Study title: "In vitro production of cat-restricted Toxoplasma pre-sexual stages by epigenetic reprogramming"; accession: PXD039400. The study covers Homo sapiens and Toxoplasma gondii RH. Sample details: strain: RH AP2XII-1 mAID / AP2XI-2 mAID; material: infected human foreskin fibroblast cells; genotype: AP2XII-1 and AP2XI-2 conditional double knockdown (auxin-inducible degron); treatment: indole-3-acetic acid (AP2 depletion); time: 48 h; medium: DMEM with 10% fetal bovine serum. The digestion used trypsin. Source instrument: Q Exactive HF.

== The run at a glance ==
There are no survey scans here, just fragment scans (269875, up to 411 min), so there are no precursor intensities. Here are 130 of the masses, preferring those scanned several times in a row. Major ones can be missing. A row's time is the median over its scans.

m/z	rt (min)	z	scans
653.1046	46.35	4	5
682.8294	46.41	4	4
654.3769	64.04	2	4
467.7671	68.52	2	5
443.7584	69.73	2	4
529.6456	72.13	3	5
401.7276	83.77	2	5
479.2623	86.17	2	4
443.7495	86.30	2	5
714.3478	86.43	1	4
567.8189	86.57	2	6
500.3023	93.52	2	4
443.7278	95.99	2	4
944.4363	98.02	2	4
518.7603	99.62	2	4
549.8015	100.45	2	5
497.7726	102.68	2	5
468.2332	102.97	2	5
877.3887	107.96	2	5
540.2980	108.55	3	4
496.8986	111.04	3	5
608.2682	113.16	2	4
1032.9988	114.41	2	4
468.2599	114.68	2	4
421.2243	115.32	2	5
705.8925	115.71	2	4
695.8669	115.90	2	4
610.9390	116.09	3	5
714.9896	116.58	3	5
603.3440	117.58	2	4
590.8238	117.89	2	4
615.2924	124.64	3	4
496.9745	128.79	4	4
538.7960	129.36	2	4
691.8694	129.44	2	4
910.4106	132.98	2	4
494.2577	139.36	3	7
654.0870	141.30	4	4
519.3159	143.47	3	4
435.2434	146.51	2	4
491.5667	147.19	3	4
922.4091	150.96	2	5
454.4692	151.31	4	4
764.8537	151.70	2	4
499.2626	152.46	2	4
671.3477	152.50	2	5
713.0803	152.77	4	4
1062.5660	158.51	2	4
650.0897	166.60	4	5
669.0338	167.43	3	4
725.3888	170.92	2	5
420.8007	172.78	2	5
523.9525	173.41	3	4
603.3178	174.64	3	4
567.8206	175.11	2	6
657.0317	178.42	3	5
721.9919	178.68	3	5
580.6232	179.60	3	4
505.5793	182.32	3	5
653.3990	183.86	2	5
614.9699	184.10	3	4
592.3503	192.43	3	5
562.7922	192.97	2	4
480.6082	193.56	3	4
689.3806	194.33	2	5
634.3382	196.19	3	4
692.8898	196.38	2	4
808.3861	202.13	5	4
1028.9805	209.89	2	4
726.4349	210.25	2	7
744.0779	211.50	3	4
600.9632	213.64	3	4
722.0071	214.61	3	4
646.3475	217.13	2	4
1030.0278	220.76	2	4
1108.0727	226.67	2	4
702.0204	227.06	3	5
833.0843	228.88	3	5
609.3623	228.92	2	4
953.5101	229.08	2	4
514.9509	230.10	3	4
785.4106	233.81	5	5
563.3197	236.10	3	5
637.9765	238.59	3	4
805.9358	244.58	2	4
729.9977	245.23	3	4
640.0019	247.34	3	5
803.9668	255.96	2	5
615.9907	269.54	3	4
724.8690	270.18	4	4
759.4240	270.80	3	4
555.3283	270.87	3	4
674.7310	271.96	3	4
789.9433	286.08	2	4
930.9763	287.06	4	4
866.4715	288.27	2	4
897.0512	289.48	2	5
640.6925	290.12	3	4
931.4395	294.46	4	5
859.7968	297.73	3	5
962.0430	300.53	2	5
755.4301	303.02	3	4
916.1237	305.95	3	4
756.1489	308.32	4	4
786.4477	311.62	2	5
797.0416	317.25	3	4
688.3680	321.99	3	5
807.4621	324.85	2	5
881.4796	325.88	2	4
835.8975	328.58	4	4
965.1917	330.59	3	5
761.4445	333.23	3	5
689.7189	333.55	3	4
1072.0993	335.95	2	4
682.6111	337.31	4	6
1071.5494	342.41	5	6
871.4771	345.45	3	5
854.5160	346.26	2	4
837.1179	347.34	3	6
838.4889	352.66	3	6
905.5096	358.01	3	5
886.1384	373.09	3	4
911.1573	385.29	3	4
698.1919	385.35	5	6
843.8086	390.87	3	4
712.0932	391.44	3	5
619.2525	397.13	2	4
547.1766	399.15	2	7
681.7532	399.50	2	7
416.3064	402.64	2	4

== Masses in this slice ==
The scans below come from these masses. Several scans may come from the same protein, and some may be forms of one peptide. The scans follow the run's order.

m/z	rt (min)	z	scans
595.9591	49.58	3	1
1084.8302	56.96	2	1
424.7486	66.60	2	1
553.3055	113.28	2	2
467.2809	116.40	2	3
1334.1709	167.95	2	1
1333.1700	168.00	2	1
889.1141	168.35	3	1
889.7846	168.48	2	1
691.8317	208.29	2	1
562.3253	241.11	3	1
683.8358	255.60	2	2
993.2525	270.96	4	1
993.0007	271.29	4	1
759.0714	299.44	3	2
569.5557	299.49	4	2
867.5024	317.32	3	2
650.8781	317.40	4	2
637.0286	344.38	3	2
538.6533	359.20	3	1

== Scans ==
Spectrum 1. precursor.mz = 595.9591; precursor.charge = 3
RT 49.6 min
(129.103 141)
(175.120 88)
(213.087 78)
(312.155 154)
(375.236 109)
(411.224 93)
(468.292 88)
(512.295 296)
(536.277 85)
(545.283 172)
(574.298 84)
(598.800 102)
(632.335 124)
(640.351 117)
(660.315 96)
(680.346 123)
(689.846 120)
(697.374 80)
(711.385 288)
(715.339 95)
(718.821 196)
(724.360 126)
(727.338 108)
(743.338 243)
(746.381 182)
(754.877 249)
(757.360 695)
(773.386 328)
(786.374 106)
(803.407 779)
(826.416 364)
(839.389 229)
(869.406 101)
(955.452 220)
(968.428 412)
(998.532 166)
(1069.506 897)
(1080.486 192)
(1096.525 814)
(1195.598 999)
ID: SKVEC(cam)LNEDAQHSIR, confident
Ion assignments: y1 = 175.120 | y3 = 375.236 | y4 = 512.295 | y5 = 640.351 | y6 = 711.385 | y12-18^2 = 727.338 | y7 = 826.416 | y8 = 955.452 | y9 = 1069.506

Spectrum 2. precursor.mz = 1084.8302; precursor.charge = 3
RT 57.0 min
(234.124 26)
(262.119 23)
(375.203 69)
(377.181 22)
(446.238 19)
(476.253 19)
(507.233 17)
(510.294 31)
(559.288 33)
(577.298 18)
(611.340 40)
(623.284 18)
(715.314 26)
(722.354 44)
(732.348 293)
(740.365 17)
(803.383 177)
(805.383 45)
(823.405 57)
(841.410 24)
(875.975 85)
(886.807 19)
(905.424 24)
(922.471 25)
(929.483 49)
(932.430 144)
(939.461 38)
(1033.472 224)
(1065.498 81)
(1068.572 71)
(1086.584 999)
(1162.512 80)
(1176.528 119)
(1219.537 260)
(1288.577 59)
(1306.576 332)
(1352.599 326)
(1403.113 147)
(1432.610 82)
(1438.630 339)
ID: NFLATPERPQSGSSESGAQSGETEAPQAC(cam)TR selected as M+2, fairly confident
Ion assignments: a2 = 234.124 | b2 = 262.119 | b3 = 375.203 | b4 = 446.238 | y4 = 507.233 | y6-17 = 715.314 | y6 = 732.348 | y7 = 803.383 | b8 = 929.483 | y8 = 932.430 | y9 = 1033.472 | y10 = 1162.512 | y11 = 1219.537 | y12 = 1306.576 | y26^2 = 1352.599 | y27^2 = 1403.113 | y28^2 = 1438.630

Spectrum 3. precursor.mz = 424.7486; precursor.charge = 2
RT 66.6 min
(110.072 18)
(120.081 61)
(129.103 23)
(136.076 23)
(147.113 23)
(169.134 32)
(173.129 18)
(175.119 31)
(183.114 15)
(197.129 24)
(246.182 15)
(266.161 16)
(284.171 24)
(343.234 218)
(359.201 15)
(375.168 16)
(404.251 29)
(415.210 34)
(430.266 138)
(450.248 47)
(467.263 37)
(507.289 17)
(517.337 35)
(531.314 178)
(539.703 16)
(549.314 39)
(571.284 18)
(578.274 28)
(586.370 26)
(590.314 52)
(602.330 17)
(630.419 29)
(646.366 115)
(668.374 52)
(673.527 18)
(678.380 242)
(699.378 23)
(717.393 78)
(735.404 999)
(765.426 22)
ID: LGFTSPVK, confident
Ion assignments: immonium F = 120.081 | y1-18 = 129.103 | y1 = 147.113 | PV-28 internal = 169.134 | PV internal = 197.129 | y2 = 246.182 | y5^2 = 266.161 | y3 = 343.234 | y7-18^2 = 359.201 | y4 = 430.266 | y5 = 531.314 | y6 = 678.380 | y7-18 = 717.393 | y7 = 735.404

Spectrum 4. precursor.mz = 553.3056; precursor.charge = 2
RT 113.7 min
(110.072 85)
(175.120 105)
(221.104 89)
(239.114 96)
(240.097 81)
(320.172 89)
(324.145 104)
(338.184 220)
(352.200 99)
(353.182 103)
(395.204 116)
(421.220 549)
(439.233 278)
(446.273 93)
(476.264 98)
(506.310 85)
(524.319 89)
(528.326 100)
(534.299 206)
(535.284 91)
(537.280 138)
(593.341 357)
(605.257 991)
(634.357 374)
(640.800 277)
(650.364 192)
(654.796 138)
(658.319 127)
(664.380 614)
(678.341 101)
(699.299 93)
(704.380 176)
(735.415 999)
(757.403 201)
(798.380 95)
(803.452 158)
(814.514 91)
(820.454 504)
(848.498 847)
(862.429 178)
ID: EQLAAFASLR, confident
Ion assignments: y1 = 175.120 | b2-18 = 240.097 | b3-18 = 353.182 | y4 = 446.273 | y5 = 593.341 | y6 = 664.380 | y7 = 735.415 | y8 = 848.498

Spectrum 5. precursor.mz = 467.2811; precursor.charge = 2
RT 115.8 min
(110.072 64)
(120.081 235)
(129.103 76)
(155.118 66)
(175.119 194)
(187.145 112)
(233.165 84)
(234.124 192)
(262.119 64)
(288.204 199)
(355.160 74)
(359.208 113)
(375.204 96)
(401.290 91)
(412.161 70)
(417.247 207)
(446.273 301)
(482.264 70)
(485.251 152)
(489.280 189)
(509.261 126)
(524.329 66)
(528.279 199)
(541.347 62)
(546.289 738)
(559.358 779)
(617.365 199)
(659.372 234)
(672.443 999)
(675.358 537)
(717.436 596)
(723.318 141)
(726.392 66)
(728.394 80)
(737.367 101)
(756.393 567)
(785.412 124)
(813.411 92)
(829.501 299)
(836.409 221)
ID: NFLLTVAR, fairly confident
Ion assignments: immonium F = 120.081 | y1 = 175.119 | a2 = 234.124 | b2 = 262.119 | b3 = 375.204 | y4 = 446.273 | y5-18 = 541.347 | y5 = 559.358 | y6 = 672.443

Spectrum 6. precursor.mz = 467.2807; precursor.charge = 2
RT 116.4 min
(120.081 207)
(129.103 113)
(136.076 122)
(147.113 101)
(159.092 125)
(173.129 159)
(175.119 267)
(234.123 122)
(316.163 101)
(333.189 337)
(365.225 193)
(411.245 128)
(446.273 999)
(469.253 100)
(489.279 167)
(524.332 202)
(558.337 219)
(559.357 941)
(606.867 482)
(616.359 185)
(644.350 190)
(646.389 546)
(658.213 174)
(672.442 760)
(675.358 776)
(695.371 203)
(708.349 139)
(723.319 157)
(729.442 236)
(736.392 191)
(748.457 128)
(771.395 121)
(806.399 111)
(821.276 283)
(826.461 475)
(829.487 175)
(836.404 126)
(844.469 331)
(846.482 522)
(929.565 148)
Same precursor as scan 5. The peaks in common include scan 5's y1, y4, y5 and y6.
ID: NFLLTVAR, confident
Ion assignments: immonium F = 120.081 | y1 = 175.119 | a2 = 234.123 | y4 = 446.273 | y5 = 559.357 | y6 = 672.442

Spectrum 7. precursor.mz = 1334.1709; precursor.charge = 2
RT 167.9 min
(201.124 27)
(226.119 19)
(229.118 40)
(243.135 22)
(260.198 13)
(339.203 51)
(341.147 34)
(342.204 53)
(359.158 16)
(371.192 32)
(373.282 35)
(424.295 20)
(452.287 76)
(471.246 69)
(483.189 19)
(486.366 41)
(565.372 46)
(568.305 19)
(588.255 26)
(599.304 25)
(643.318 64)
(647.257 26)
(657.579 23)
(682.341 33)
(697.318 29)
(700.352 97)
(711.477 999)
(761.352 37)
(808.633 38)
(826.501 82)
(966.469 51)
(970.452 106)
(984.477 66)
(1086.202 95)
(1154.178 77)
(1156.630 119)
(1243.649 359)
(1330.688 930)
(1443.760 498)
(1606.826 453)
ID: DIIEQTSNSAYLSSSNEDPQLLIK selected as M+2, confident
Ion assignments: a2 = 201.124 | PQ internal = 226.119 | b2 = 229.118 | IE internal = 243.135 | y2 = 260.198 | PQL internal = 339.203 | DPQ internal = 341.147 | b3 = 342.204 | EQT internal = 359.158 | IEQ internal = 371.192 | y3 = 373.282 | PQLL internal = 452.287 | b4 = 471.246 | y4 = 486.366 | PQLLI internal = 565.372 | b5 = 599.304 | b6-18 = 682.341 | b6 = 700.352 | y6 = 711.477 | y7 = 826.501 | b9-18 = 970.452 | y10 = 1156.630 | y11 = 1243.649 | y12 = 1330.688 | y13 = 1443.760 | y14 = 1606.826

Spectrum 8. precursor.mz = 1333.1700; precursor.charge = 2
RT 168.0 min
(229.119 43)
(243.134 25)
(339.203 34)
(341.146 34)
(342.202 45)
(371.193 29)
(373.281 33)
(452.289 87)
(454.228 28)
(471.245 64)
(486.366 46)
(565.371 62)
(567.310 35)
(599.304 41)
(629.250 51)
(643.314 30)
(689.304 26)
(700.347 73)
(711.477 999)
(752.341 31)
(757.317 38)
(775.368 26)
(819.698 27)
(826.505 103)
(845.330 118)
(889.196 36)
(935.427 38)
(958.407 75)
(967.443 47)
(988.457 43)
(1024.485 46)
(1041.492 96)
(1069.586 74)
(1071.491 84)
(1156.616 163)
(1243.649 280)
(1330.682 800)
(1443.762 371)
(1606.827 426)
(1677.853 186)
ID: DIIEQTSNSAYLSSSNEDPQLLIK, confident
Ion assignments: b2 = 229.119 | IE internal = 243.134 | PQL internal = 339.203 | DPQ internal = 341.146 | b3 = 342.202 | IEQ internal = 371.193 | y3 = 373.281 | PQLL internal = 452.289 | DPQL internal = 454.228 | b4 = 471.245 | y4 = 486.366 | PQLLI internal = 565.371 | b5 = 599.304 | b6 = 700.347 | y6 = 711.477 | y7 = 826.505 | b9 = 988.457 | b10-18 = 1041.492 | y9 = 1069.586 | y10 = 1156.616 | y11 = 1243.649 | y12 = 1330.682 | y13 = 1443.762 | y14 = 1606.827 | y15 = 1677.853

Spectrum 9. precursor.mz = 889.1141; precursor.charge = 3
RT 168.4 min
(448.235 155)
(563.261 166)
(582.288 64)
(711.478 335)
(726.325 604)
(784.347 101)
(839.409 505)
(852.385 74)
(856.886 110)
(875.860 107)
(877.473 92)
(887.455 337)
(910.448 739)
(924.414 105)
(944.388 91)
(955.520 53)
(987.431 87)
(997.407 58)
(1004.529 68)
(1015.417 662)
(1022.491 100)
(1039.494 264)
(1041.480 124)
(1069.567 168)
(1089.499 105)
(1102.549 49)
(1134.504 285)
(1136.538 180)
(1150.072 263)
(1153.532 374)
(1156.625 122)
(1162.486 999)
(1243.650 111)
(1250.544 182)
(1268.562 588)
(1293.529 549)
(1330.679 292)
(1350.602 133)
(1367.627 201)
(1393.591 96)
Same neutral mass as scan 8, at another charge and at about the same time. Shared peaks include scan 8's y6, y10, y11 and y12.
ID: DIIEQTSNSAYLSSSNEDPQLLIK, tentative
Ion assignments: b5-17 = 582.288 | y6 = 711.478 | b10-18 = 1041.480 | y10 = 1156.625 | y11 = 1243.650 | y12 = 1330.679

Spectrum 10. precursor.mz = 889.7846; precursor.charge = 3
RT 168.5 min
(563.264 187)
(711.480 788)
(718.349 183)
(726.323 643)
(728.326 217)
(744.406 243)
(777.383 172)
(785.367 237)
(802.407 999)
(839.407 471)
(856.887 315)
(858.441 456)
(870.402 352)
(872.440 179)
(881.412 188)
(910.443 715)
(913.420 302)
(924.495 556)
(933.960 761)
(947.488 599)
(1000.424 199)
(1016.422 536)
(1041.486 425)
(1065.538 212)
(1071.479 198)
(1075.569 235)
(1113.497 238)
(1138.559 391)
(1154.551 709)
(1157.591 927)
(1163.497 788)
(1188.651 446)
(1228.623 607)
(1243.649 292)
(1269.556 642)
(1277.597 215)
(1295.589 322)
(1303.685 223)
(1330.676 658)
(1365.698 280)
ID: DIIEQTSNSAYLSSSNEDPQLLIK selected as M+2, tentative
Ion assignments: y6 = 711.480 | b10-18 = 1041.486 | y11 = 1243.649 | y12 = 1330.676

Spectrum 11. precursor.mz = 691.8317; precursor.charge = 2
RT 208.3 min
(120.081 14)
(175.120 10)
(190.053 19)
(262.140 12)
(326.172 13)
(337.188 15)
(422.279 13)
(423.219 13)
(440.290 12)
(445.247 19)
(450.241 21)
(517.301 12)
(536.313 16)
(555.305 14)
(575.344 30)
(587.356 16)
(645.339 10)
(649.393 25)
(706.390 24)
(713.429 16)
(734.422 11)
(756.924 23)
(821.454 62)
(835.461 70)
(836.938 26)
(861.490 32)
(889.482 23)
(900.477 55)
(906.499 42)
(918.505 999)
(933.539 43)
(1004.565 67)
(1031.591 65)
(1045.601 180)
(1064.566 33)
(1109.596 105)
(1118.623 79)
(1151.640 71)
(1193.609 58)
ID: (ac)-M(ox)EGTSLMSLIDK, fairly confident
Ion assignments: b1 = 190.053 | y2 = 262.140 | y5 = 575.344 | y8 = 906.499 | y10 = 1064.566 | y11 = 1193.609

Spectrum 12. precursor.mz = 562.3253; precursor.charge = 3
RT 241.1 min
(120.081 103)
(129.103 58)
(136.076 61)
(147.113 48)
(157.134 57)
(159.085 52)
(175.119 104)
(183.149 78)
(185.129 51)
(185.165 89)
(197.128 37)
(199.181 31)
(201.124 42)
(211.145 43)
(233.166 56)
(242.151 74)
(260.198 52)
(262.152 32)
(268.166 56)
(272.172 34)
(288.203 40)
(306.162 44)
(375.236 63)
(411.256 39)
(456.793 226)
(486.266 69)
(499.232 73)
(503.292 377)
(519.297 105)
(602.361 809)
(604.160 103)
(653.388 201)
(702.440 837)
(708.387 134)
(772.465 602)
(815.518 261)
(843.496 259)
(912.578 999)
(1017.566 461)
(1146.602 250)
ID: ALIGAIESSAAVVQSLR, confident
Ion assignments: a2 = 157.134 | y1 = 175.119 | b2 = 185.129 | SL internal = 201.124 | IGA internal = 242.151 | y2 = 288.203 | y3 = 375.236 | y4-17 = 486.266 | y4 = 503.292 | y5 = 602.361 | y7 = 772.465 | y8 = 843.496 | y10 = 1017.566 | y11 = 1146.602

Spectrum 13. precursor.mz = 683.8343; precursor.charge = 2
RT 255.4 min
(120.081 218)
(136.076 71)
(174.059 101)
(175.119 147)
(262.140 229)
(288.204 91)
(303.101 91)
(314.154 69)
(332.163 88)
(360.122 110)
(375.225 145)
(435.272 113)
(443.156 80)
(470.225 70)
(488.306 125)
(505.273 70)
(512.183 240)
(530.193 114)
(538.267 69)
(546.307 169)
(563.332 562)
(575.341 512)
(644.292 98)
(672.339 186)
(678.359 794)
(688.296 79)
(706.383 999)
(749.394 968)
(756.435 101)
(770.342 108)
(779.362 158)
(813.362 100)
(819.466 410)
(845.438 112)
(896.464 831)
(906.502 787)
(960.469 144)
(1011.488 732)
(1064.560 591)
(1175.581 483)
Relative to scan 11, the neutral mass is about 15.99 Da lighter. Recurring here: scan 11's y2, y5, y8 and y10. Moved by the same mass: that scan's b1 to 174.059.
ID: (ac)-MEGTSLMSLIDK, confident
Ion assignments: b1 = 174.059 | y2 = 262.140 | b2 = 303.101 | SLM-18 internal = 314.154 | SLM internal = 332.163 | b3 = 360.122 | y3 = 375.225 | b4-18 = 443.156 | y4 = 488.306 | b5-18 = 530.193 | y5 = 575.341 | y6 = 706.383 | y7 = 819.466 | y8 = 906.502 | y10 = 1064.560

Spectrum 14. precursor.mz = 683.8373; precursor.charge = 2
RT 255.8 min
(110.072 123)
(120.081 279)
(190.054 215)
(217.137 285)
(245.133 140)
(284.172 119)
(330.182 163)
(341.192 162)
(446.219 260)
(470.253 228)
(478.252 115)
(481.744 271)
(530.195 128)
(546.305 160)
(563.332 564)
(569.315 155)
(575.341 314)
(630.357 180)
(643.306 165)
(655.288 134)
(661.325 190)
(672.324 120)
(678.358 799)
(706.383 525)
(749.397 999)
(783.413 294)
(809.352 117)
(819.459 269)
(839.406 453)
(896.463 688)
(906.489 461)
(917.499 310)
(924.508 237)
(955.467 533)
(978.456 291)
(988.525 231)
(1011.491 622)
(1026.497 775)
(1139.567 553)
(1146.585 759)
Same precursor as scan 13 and at about the same time. Recurring here: that scan's y5, y6, y7 and y8.
ID: (ac)-MEGTSLMSLIDK, fairly confident
Ion assignments: b5-18 = 530.195 | y5 = 575.341 | y6 = 706.383 | y7 = 819.459 | y8 = 906.489

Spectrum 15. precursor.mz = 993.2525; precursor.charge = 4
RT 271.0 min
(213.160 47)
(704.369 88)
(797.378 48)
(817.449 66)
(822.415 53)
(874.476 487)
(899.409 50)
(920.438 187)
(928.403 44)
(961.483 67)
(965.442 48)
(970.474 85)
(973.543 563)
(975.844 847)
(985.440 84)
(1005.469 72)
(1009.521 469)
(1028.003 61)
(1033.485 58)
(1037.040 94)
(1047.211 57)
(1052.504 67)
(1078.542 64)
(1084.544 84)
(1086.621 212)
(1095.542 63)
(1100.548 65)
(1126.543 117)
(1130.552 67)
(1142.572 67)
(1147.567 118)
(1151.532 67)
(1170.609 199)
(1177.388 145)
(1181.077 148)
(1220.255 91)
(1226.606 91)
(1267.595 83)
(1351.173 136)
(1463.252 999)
ID: LVVEDEEETPQNLLTADRYEQLC(cam)HLVGIASAATQR selected as M+1, fairly confident
Ion assignments: b2 = 213.160 | y7 = 704.369 | y8 = 817.449 | y9 = 874.476 | y10 = 973.543 | y26^3 = 975.844 | y27^3 = 1009.521 | y18^2 = 1037.040 | y11 = 1086.621 | y29^3 = 1095.542 | y26^2 = 1463.252

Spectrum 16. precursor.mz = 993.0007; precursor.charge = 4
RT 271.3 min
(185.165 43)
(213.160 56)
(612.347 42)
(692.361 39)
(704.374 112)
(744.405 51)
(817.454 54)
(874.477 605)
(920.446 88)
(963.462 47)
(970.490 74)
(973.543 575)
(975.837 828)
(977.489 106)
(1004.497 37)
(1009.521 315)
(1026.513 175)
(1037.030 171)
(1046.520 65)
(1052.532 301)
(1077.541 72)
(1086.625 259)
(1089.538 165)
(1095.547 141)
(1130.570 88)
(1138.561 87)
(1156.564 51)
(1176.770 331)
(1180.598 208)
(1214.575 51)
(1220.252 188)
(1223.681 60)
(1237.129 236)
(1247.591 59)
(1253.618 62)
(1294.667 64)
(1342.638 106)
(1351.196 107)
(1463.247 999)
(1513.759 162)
ID: LVVEDEEETPQNLLTADRYEQLC(cam)HLVGIASAATQR, fairly confident
Ion assignments: a2 = 185.165 | b2 = 213.160 | y12^2 = 612.347 | y13^2 = 692.361 | y7 = 704.374 | y8 = 817.454 | y9 = 874.477 | y10 = 973.543 | y26^3 = 975.837 | y27^3 = 1009.521 | y18^2 = 1037.030 | y28^3 = 1052.532 | y11 = 1086.625 | y29^3 = 1095.547 | y30^3 = 1138.561 | y21^2 = 1180.598 | y12 = 1223.681 | y22^2 = 1237.129 | y26^2 = 1463.247 | y27^2 = 1513.759

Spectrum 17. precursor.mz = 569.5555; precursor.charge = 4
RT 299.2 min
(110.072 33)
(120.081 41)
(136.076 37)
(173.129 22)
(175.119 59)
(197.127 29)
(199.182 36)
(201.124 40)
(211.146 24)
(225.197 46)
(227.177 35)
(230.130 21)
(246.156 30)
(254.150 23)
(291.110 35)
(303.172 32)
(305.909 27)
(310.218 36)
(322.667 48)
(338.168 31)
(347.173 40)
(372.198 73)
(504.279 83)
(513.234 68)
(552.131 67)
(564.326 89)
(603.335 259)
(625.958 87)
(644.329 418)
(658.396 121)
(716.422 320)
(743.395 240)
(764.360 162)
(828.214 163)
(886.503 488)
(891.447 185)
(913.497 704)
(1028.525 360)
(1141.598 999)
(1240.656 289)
ID: LSAAQQDALHVIDGLVGHFQR, fairly confident
Ion assignments: immonium H = 110.072 | immonium F = 120.081 | a2 = 173.129 | y1 = 175.119 | b2 = 201.124 | b3-18 = 254.150 | y2 = 303.172 | y5^2 = 322.667 | y6^2 = 372.198 | y5 = 644.329 | y6 = 743.395 | y8 = 913.497 | y9 = 1028.525 | y10 = 1141.598 | y11 = 1240.656

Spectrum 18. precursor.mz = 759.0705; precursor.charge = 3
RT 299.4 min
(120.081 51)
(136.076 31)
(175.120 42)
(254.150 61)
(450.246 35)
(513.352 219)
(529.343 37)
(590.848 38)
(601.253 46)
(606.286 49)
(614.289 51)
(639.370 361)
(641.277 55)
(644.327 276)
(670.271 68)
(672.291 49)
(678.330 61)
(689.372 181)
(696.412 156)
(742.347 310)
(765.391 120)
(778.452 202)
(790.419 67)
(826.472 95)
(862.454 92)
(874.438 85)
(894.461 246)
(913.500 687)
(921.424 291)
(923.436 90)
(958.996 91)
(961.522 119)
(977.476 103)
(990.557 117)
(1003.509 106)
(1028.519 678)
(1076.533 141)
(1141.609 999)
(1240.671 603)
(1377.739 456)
The same neutral mass as scan 17, at another charge and at about the same time. Recurring here: that scan's y1, y5, y8, y9, y10 and y11.
ID: LSAAQQDALHVIDGLVGHFQR, fairly confident
Ion assignments: immonium F = 120.081 | y1 = 175.120 | b3-18 = 254.150 | y3 = 450.246 | y5 = 644.327 | y12^2 = 689.372 | y16-17^2 = 894.461 | y8 = 913.500 | y9 = 1028.519 | y10 = 1141.609 | y11 = 1240.671 | y12 = 1377.739

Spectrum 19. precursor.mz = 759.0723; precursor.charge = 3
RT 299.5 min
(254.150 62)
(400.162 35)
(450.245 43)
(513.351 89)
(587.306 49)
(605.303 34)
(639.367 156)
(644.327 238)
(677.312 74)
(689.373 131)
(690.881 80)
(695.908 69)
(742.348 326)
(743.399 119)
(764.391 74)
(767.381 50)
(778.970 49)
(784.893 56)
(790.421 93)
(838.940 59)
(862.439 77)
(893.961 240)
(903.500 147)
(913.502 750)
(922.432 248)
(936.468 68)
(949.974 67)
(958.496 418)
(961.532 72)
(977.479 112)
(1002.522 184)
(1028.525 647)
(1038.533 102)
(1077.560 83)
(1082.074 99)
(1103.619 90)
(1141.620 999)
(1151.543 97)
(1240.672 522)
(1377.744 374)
Same neutral mass as scan 17, in a different charge state and at about the same time. Shared peaks include that scan's y5, y6, y8, y9, y10 and y11.
ID: LSAAQQDALHVIDGLVGHFQR, confident
Ion assignments: b3-18 = 254.150 | y3 = 450.245 | y4 = 587.306 | y5 = 644.327 | y12^2 = 689.373 | y6 = 743.399 | b8-18 = 767.381 | y15^2 = 838.940 | y16-18^2 = 893.961 | y8 = 913.502 | y17-17^2 = 958.496 | y18^2 = 1002.522 | y9 = 1028.525 | y10 = 1141.620 | y11 = 1240.672 | y12 = 1377.744

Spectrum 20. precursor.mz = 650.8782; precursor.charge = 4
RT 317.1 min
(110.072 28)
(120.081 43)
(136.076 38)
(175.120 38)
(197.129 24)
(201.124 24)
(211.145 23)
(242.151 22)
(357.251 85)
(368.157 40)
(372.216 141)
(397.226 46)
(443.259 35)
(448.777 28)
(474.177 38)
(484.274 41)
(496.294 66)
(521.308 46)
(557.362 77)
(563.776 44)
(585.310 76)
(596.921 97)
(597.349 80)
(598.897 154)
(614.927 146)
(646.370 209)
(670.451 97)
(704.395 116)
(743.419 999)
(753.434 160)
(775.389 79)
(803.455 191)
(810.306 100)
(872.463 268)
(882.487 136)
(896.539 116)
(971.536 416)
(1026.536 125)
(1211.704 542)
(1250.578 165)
ID: LLTEHLGYLVLHPAFPEISLPIK, fairly confident
Ion assignments: immonium H = 110.072 | immonium F = 120.081 | immonium Y = 136.076 | y3 = 357.251 | TEH internal = 368.157 | y8^2 = 448.777 | y5 = 557.362 | y11-18^2 = 597.349 | p-18^4 = 646.370 | y6 = 670.451 | y8 = 896.539 | y11 = 1211.704
Looks chimeric with: EILQPLWVVEPPNFLR, 3+, precursor 650.70. Ions: y1 = 175.120 | b4 = 484.274 | y6 = 743.419 | y7 = 872.463 | y8 = 971.536

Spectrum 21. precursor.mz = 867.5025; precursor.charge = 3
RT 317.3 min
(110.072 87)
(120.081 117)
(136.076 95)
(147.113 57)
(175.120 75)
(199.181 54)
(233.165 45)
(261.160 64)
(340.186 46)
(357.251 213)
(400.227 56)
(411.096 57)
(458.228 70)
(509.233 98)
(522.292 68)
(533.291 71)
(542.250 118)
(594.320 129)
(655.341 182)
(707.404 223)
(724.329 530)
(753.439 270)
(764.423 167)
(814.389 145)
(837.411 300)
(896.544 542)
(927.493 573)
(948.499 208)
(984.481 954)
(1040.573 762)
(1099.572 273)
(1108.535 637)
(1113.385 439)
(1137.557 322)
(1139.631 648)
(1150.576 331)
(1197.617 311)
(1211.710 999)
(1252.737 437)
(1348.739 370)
Same neutral mass as scan 20, at another charge and at about the same time. Shared peaks include that scan's y3, y8 and y11.
ID: LLTEHLGYLVLHPAFPEISLPIK, confident
Ion assignments: immonium H = 110.072 | immonium F = 120.081 | immonium Y = 136.076 | y1 = 147.113 | a2 = 199.181 | PEI internal = 340.186 | y3 = 357.251 | b5 = 594.320 | PAFPEI internal = 655.341 | b6 = 707.404 | b7 = 764.423 | y8 = 896.544 | b8 = 927.493 | b9 = 1040.573 | b10 = 1139.631 | y11 = 1211.710 | b11 = 1252.737 | y12 = 1348.739

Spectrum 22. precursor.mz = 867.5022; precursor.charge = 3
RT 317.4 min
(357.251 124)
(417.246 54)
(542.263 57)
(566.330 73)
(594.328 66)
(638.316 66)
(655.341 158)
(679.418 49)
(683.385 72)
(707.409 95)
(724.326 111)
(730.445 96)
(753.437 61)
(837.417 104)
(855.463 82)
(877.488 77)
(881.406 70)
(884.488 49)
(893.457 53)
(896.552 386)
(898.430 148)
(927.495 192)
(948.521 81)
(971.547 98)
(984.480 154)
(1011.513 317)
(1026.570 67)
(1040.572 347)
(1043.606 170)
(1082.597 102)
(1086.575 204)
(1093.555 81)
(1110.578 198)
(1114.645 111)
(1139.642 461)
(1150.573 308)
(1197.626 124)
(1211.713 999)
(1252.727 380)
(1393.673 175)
The same precursor as scan 21 and at about the same time. Recurring here: that scan's b6, b8, b9, b10, b11, y3, y8 and y11.
ID: LLTEHLGYLVLHPAFPEISLPIK, confident
Ion assignments: y3 = 357.251 | PAFPE internal = 542.263 | a5 = 566.330 | b5 = 594.328 | PAFPEI internal = 655.341 | a6 = 679.418 | b6 = 707.409 | y8 = 896.552 | b8 = 927.495 | y9-17 = 1026.570 | b9 = 1040.572 | y9 = 1043.606 | y10 = 1114.645 | b10 = 1139.642 | y11 = 1211.713 | b11 = 1252.727

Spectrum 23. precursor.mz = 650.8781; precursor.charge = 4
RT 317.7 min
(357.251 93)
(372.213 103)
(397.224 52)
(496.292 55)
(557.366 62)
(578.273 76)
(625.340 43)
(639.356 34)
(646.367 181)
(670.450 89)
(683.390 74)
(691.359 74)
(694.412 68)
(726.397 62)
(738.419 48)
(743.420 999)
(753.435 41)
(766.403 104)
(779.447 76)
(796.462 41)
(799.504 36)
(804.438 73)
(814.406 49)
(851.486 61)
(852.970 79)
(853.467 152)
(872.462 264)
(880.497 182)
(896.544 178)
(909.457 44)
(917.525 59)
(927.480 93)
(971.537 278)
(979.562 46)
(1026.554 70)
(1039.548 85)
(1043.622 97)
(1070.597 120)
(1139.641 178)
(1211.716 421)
Same precursor as scan 20. Recurring here: that scan's y3, y5, y6, y8 and y11.
ID: LLTEHLGYLVLHPAFPEISLPIK, fairly confident
Ion assignments: y3 = 357.251 | b13^3 = 496.292 | y5 = 557.366 | p-18^4 = 646.367 | y6 = 670.450 | b14^2 = 779.447 | y7 = 799.504 | b15^2 = 852.970 | b15^2 M+1 = 853.467 | y8 = 896.544 | b8 = 927.480 | y9 = 1043.622 | b10 = 1139.641 | y11 = 1211.716
Looks chimeric with: EILQPLWVVEPPNFLR, 3+, precursor 650.70. Ions: b6 = 694.412 | y6 = 743.420 | y7 = 872.462 | b7 = 880.497 | y8 = 971.537 | b8 = 979.562 | y9 = 1070.597

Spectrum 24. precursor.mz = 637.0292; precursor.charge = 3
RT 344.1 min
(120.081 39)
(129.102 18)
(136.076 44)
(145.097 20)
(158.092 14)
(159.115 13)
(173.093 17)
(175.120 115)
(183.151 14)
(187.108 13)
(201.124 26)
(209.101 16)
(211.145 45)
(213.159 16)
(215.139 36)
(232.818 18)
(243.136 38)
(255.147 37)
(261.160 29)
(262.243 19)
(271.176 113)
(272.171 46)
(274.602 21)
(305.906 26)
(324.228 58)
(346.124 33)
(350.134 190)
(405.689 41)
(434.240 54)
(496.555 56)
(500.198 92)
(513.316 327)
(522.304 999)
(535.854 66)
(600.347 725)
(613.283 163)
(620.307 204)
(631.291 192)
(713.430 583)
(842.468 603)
ID: TADETLPLLLELSGAIPR, fairly confident
Ion assignments: a2 = 145.097 | y1-17 = 158.092 | b2 = 173.093 | y1 = 175.120 | LP-28 internal = 183.151 | LS internal = 201.124 | LP internal = 211.145 | TL internal = 215.139 | LE internal = 243.136 | y2-17 = 255.147 | y2 = 272.171 | LPL internal = 324.228 | DET internal = 346.124 | b5-18 = 500.198 | y5 = 513.316 | y6 = 600.347 | b6-18 = 613.283 | b6 = 631.291 | y7 = 713.430 | y8 = 842.468

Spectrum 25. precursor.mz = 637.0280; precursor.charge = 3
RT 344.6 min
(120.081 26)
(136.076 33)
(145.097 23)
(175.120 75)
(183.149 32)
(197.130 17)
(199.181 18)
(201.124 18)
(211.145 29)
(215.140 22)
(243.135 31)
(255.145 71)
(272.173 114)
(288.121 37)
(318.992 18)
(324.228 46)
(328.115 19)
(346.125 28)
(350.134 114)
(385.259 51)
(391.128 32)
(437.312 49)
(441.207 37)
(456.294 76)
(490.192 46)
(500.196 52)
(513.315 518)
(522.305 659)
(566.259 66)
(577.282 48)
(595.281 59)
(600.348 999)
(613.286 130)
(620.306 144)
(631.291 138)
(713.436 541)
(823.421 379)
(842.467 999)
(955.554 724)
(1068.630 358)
The same precursor as scan 24. Shared peaks include scan 24's b6, y1, y2, y5, y6, y7 and y8.
ID: TADETLPLLLELSGAIPR, confident
Ion assignments: a2 = 145.097 | y1 = 175.120 | LP-28 internal = 183.149 | TL-18 internal = 197.130 | LS internal = 201.124 | LP internal = 211.145 | TL internal = 215.140 | LE internal = 243.135 | y2-17 = 255.145 | y2 = 272.173 | b3 = 288.121 | LPL internal = 324.228 | DET-18 internal = 328.115 | DET internal = 346.125 | y3 = 385.259 | LPLL internal = 437.312 | y4 = 456.294 | b5-18 = 500.196 | y5 = 513.315 | y6 = 600.348 | b6-18 = 613.286 | b6 = 631.291 | y7 = 713.436 | b8-18 = 823.421 | y8 = 842.467 | y9 = 955.554 | y10 = 1068.630

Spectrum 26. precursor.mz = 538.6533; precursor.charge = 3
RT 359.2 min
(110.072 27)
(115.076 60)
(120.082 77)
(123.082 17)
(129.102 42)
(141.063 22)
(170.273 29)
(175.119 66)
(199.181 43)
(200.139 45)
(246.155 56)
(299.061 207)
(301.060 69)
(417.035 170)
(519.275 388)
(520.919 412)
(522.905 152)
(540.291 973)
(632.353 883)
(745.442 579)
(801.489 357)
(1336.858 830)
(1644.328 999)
ID: GKETLVQLLLC(cam)LAR, fairly confident
Ion assignments: y1 = 175.119 | y2 = 246.155 | y4 = 519.275 | y5 = 632.353 | y6 = 745.442

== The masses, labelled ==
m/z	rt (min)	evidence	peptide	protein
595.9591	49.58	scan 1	SKVEC(cam)LNEDAQHSIR	Proteasome-interacting thioredoxin domain-containing protein (V5AYJ3)
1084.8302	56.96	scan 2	NFLATPERPQSGSSESGAQSGETEAPQAC(cam)TR selected as M+2	Noc2p family protein (A0A7J6K3H7)
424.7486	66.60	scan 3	LGFTSPVK	Proteasome-interacting thioredoxin domain-containing protein (V5AYJ3)
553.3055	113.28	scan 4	EQLAAFASLR	Noc2p family protein (A0A7J6K3H7)
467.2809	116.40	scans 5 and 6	NFLLTVAR	Noc2p family protein (A0A7J6K3H7)
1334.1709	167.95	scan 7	DIIEQTSNSAYLSSSNEDPQLLIK selected as M+2	Proteasome-interacting thioredoxin domain-containing protein (V5AYJ3)
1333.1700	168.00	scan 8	DIIEQTSNSAYLSSSNEDPQLLIK	Proteasome-interacting thioredoxin domain-containing protein (V5AYJ3)
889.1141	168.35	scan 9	DIIEQTSNSAYLSSSNEDPQLLIK (uncertain)	Proteasome-interacting thioredoxin domain-containing protein (V5AYJ3), if the peptide is right
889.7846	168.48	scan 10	DIIEQTSNSAYLSSSNEDPQLLIK selected as M+2 (uncertain)	Proteasome-interacting thioredoxin domain-containing protein (V5AYJ3), if the peptide is right
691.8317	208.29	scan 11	(ac)-M(ox)EGTSLMSLIDK	Proteasome-interacting thioredoxin domain-containing protein (V5AYJ3)
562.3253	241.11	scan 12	ALIGAIESSAAVVQSLR	Noc2p family protein (A0A7J6K3H7)
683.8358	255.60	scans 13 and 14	(ac)-MEGTSLMSLIDK	Proteasome-interacting thioredoxin domain-containing protein (V5AYJ3)
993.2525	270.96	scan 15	LVVEDEEETPQNLLTADRYEQLC(cam)HLVGIASAATQR selected as M+1	Noc2p family protein (A0A7J6K3H7)
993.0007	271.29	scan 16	LVVEDEEETPQNLLTADRYEQLC(cam)HLVGIASAATQR	Noc2p family protein (A0A7J6K3H7)
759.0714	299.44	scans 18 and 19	LSAAQQDALHVIDGLVGHFQR	Noc2p family protein (A0A7J6K3H7)
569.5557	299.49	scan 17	LSAAQQDALHVIDGLVGHFQR	Noc2p family protein (A0A7J6K3H7)
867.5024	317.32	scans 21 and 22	LLTEHLGYLVLHPAFPEISLPIK	Noc2p family protein (A0A7J6K3H7)
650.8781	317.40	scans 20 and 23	LLTEHLGYLVLHPAFPEISLPIK	Noc2p family protein (A0A7J6K3H7)
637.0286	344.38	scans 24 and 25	TADETLPLLLELSGAIPR	Noc2p family protein (A0A7J6K3H7)
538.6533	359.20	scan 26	GKETLVQLLLC(cam)LAR	Noc2p family protein (A0A7J6K3H7)

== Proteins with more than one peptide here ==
- Scans 1, 3, 7, 8, 11, 13 and 14: 4 peptides of Proteasome-interacting thioredoxin domain-containing protein (TGVEG_218530, V5AYJ3, Toxoplasma gondii). These scans cover residues 169-227 of its 345 residues. Scans 9 and 10 may belong here too.
- Scans 2, 4, 5, 6, 12, 15, 16, 17, 18, 19, 20, 21, 22, 23, 24, 25 and 26: 9 peptides of Noc2p family protein (TGRH88_070020, A0A7J6K3H7, Toxoplasma gondii). These scans cover residues 228-262, 379-409, 452-491, 501-510, 809-852 and 873-889 of its 1036 residues.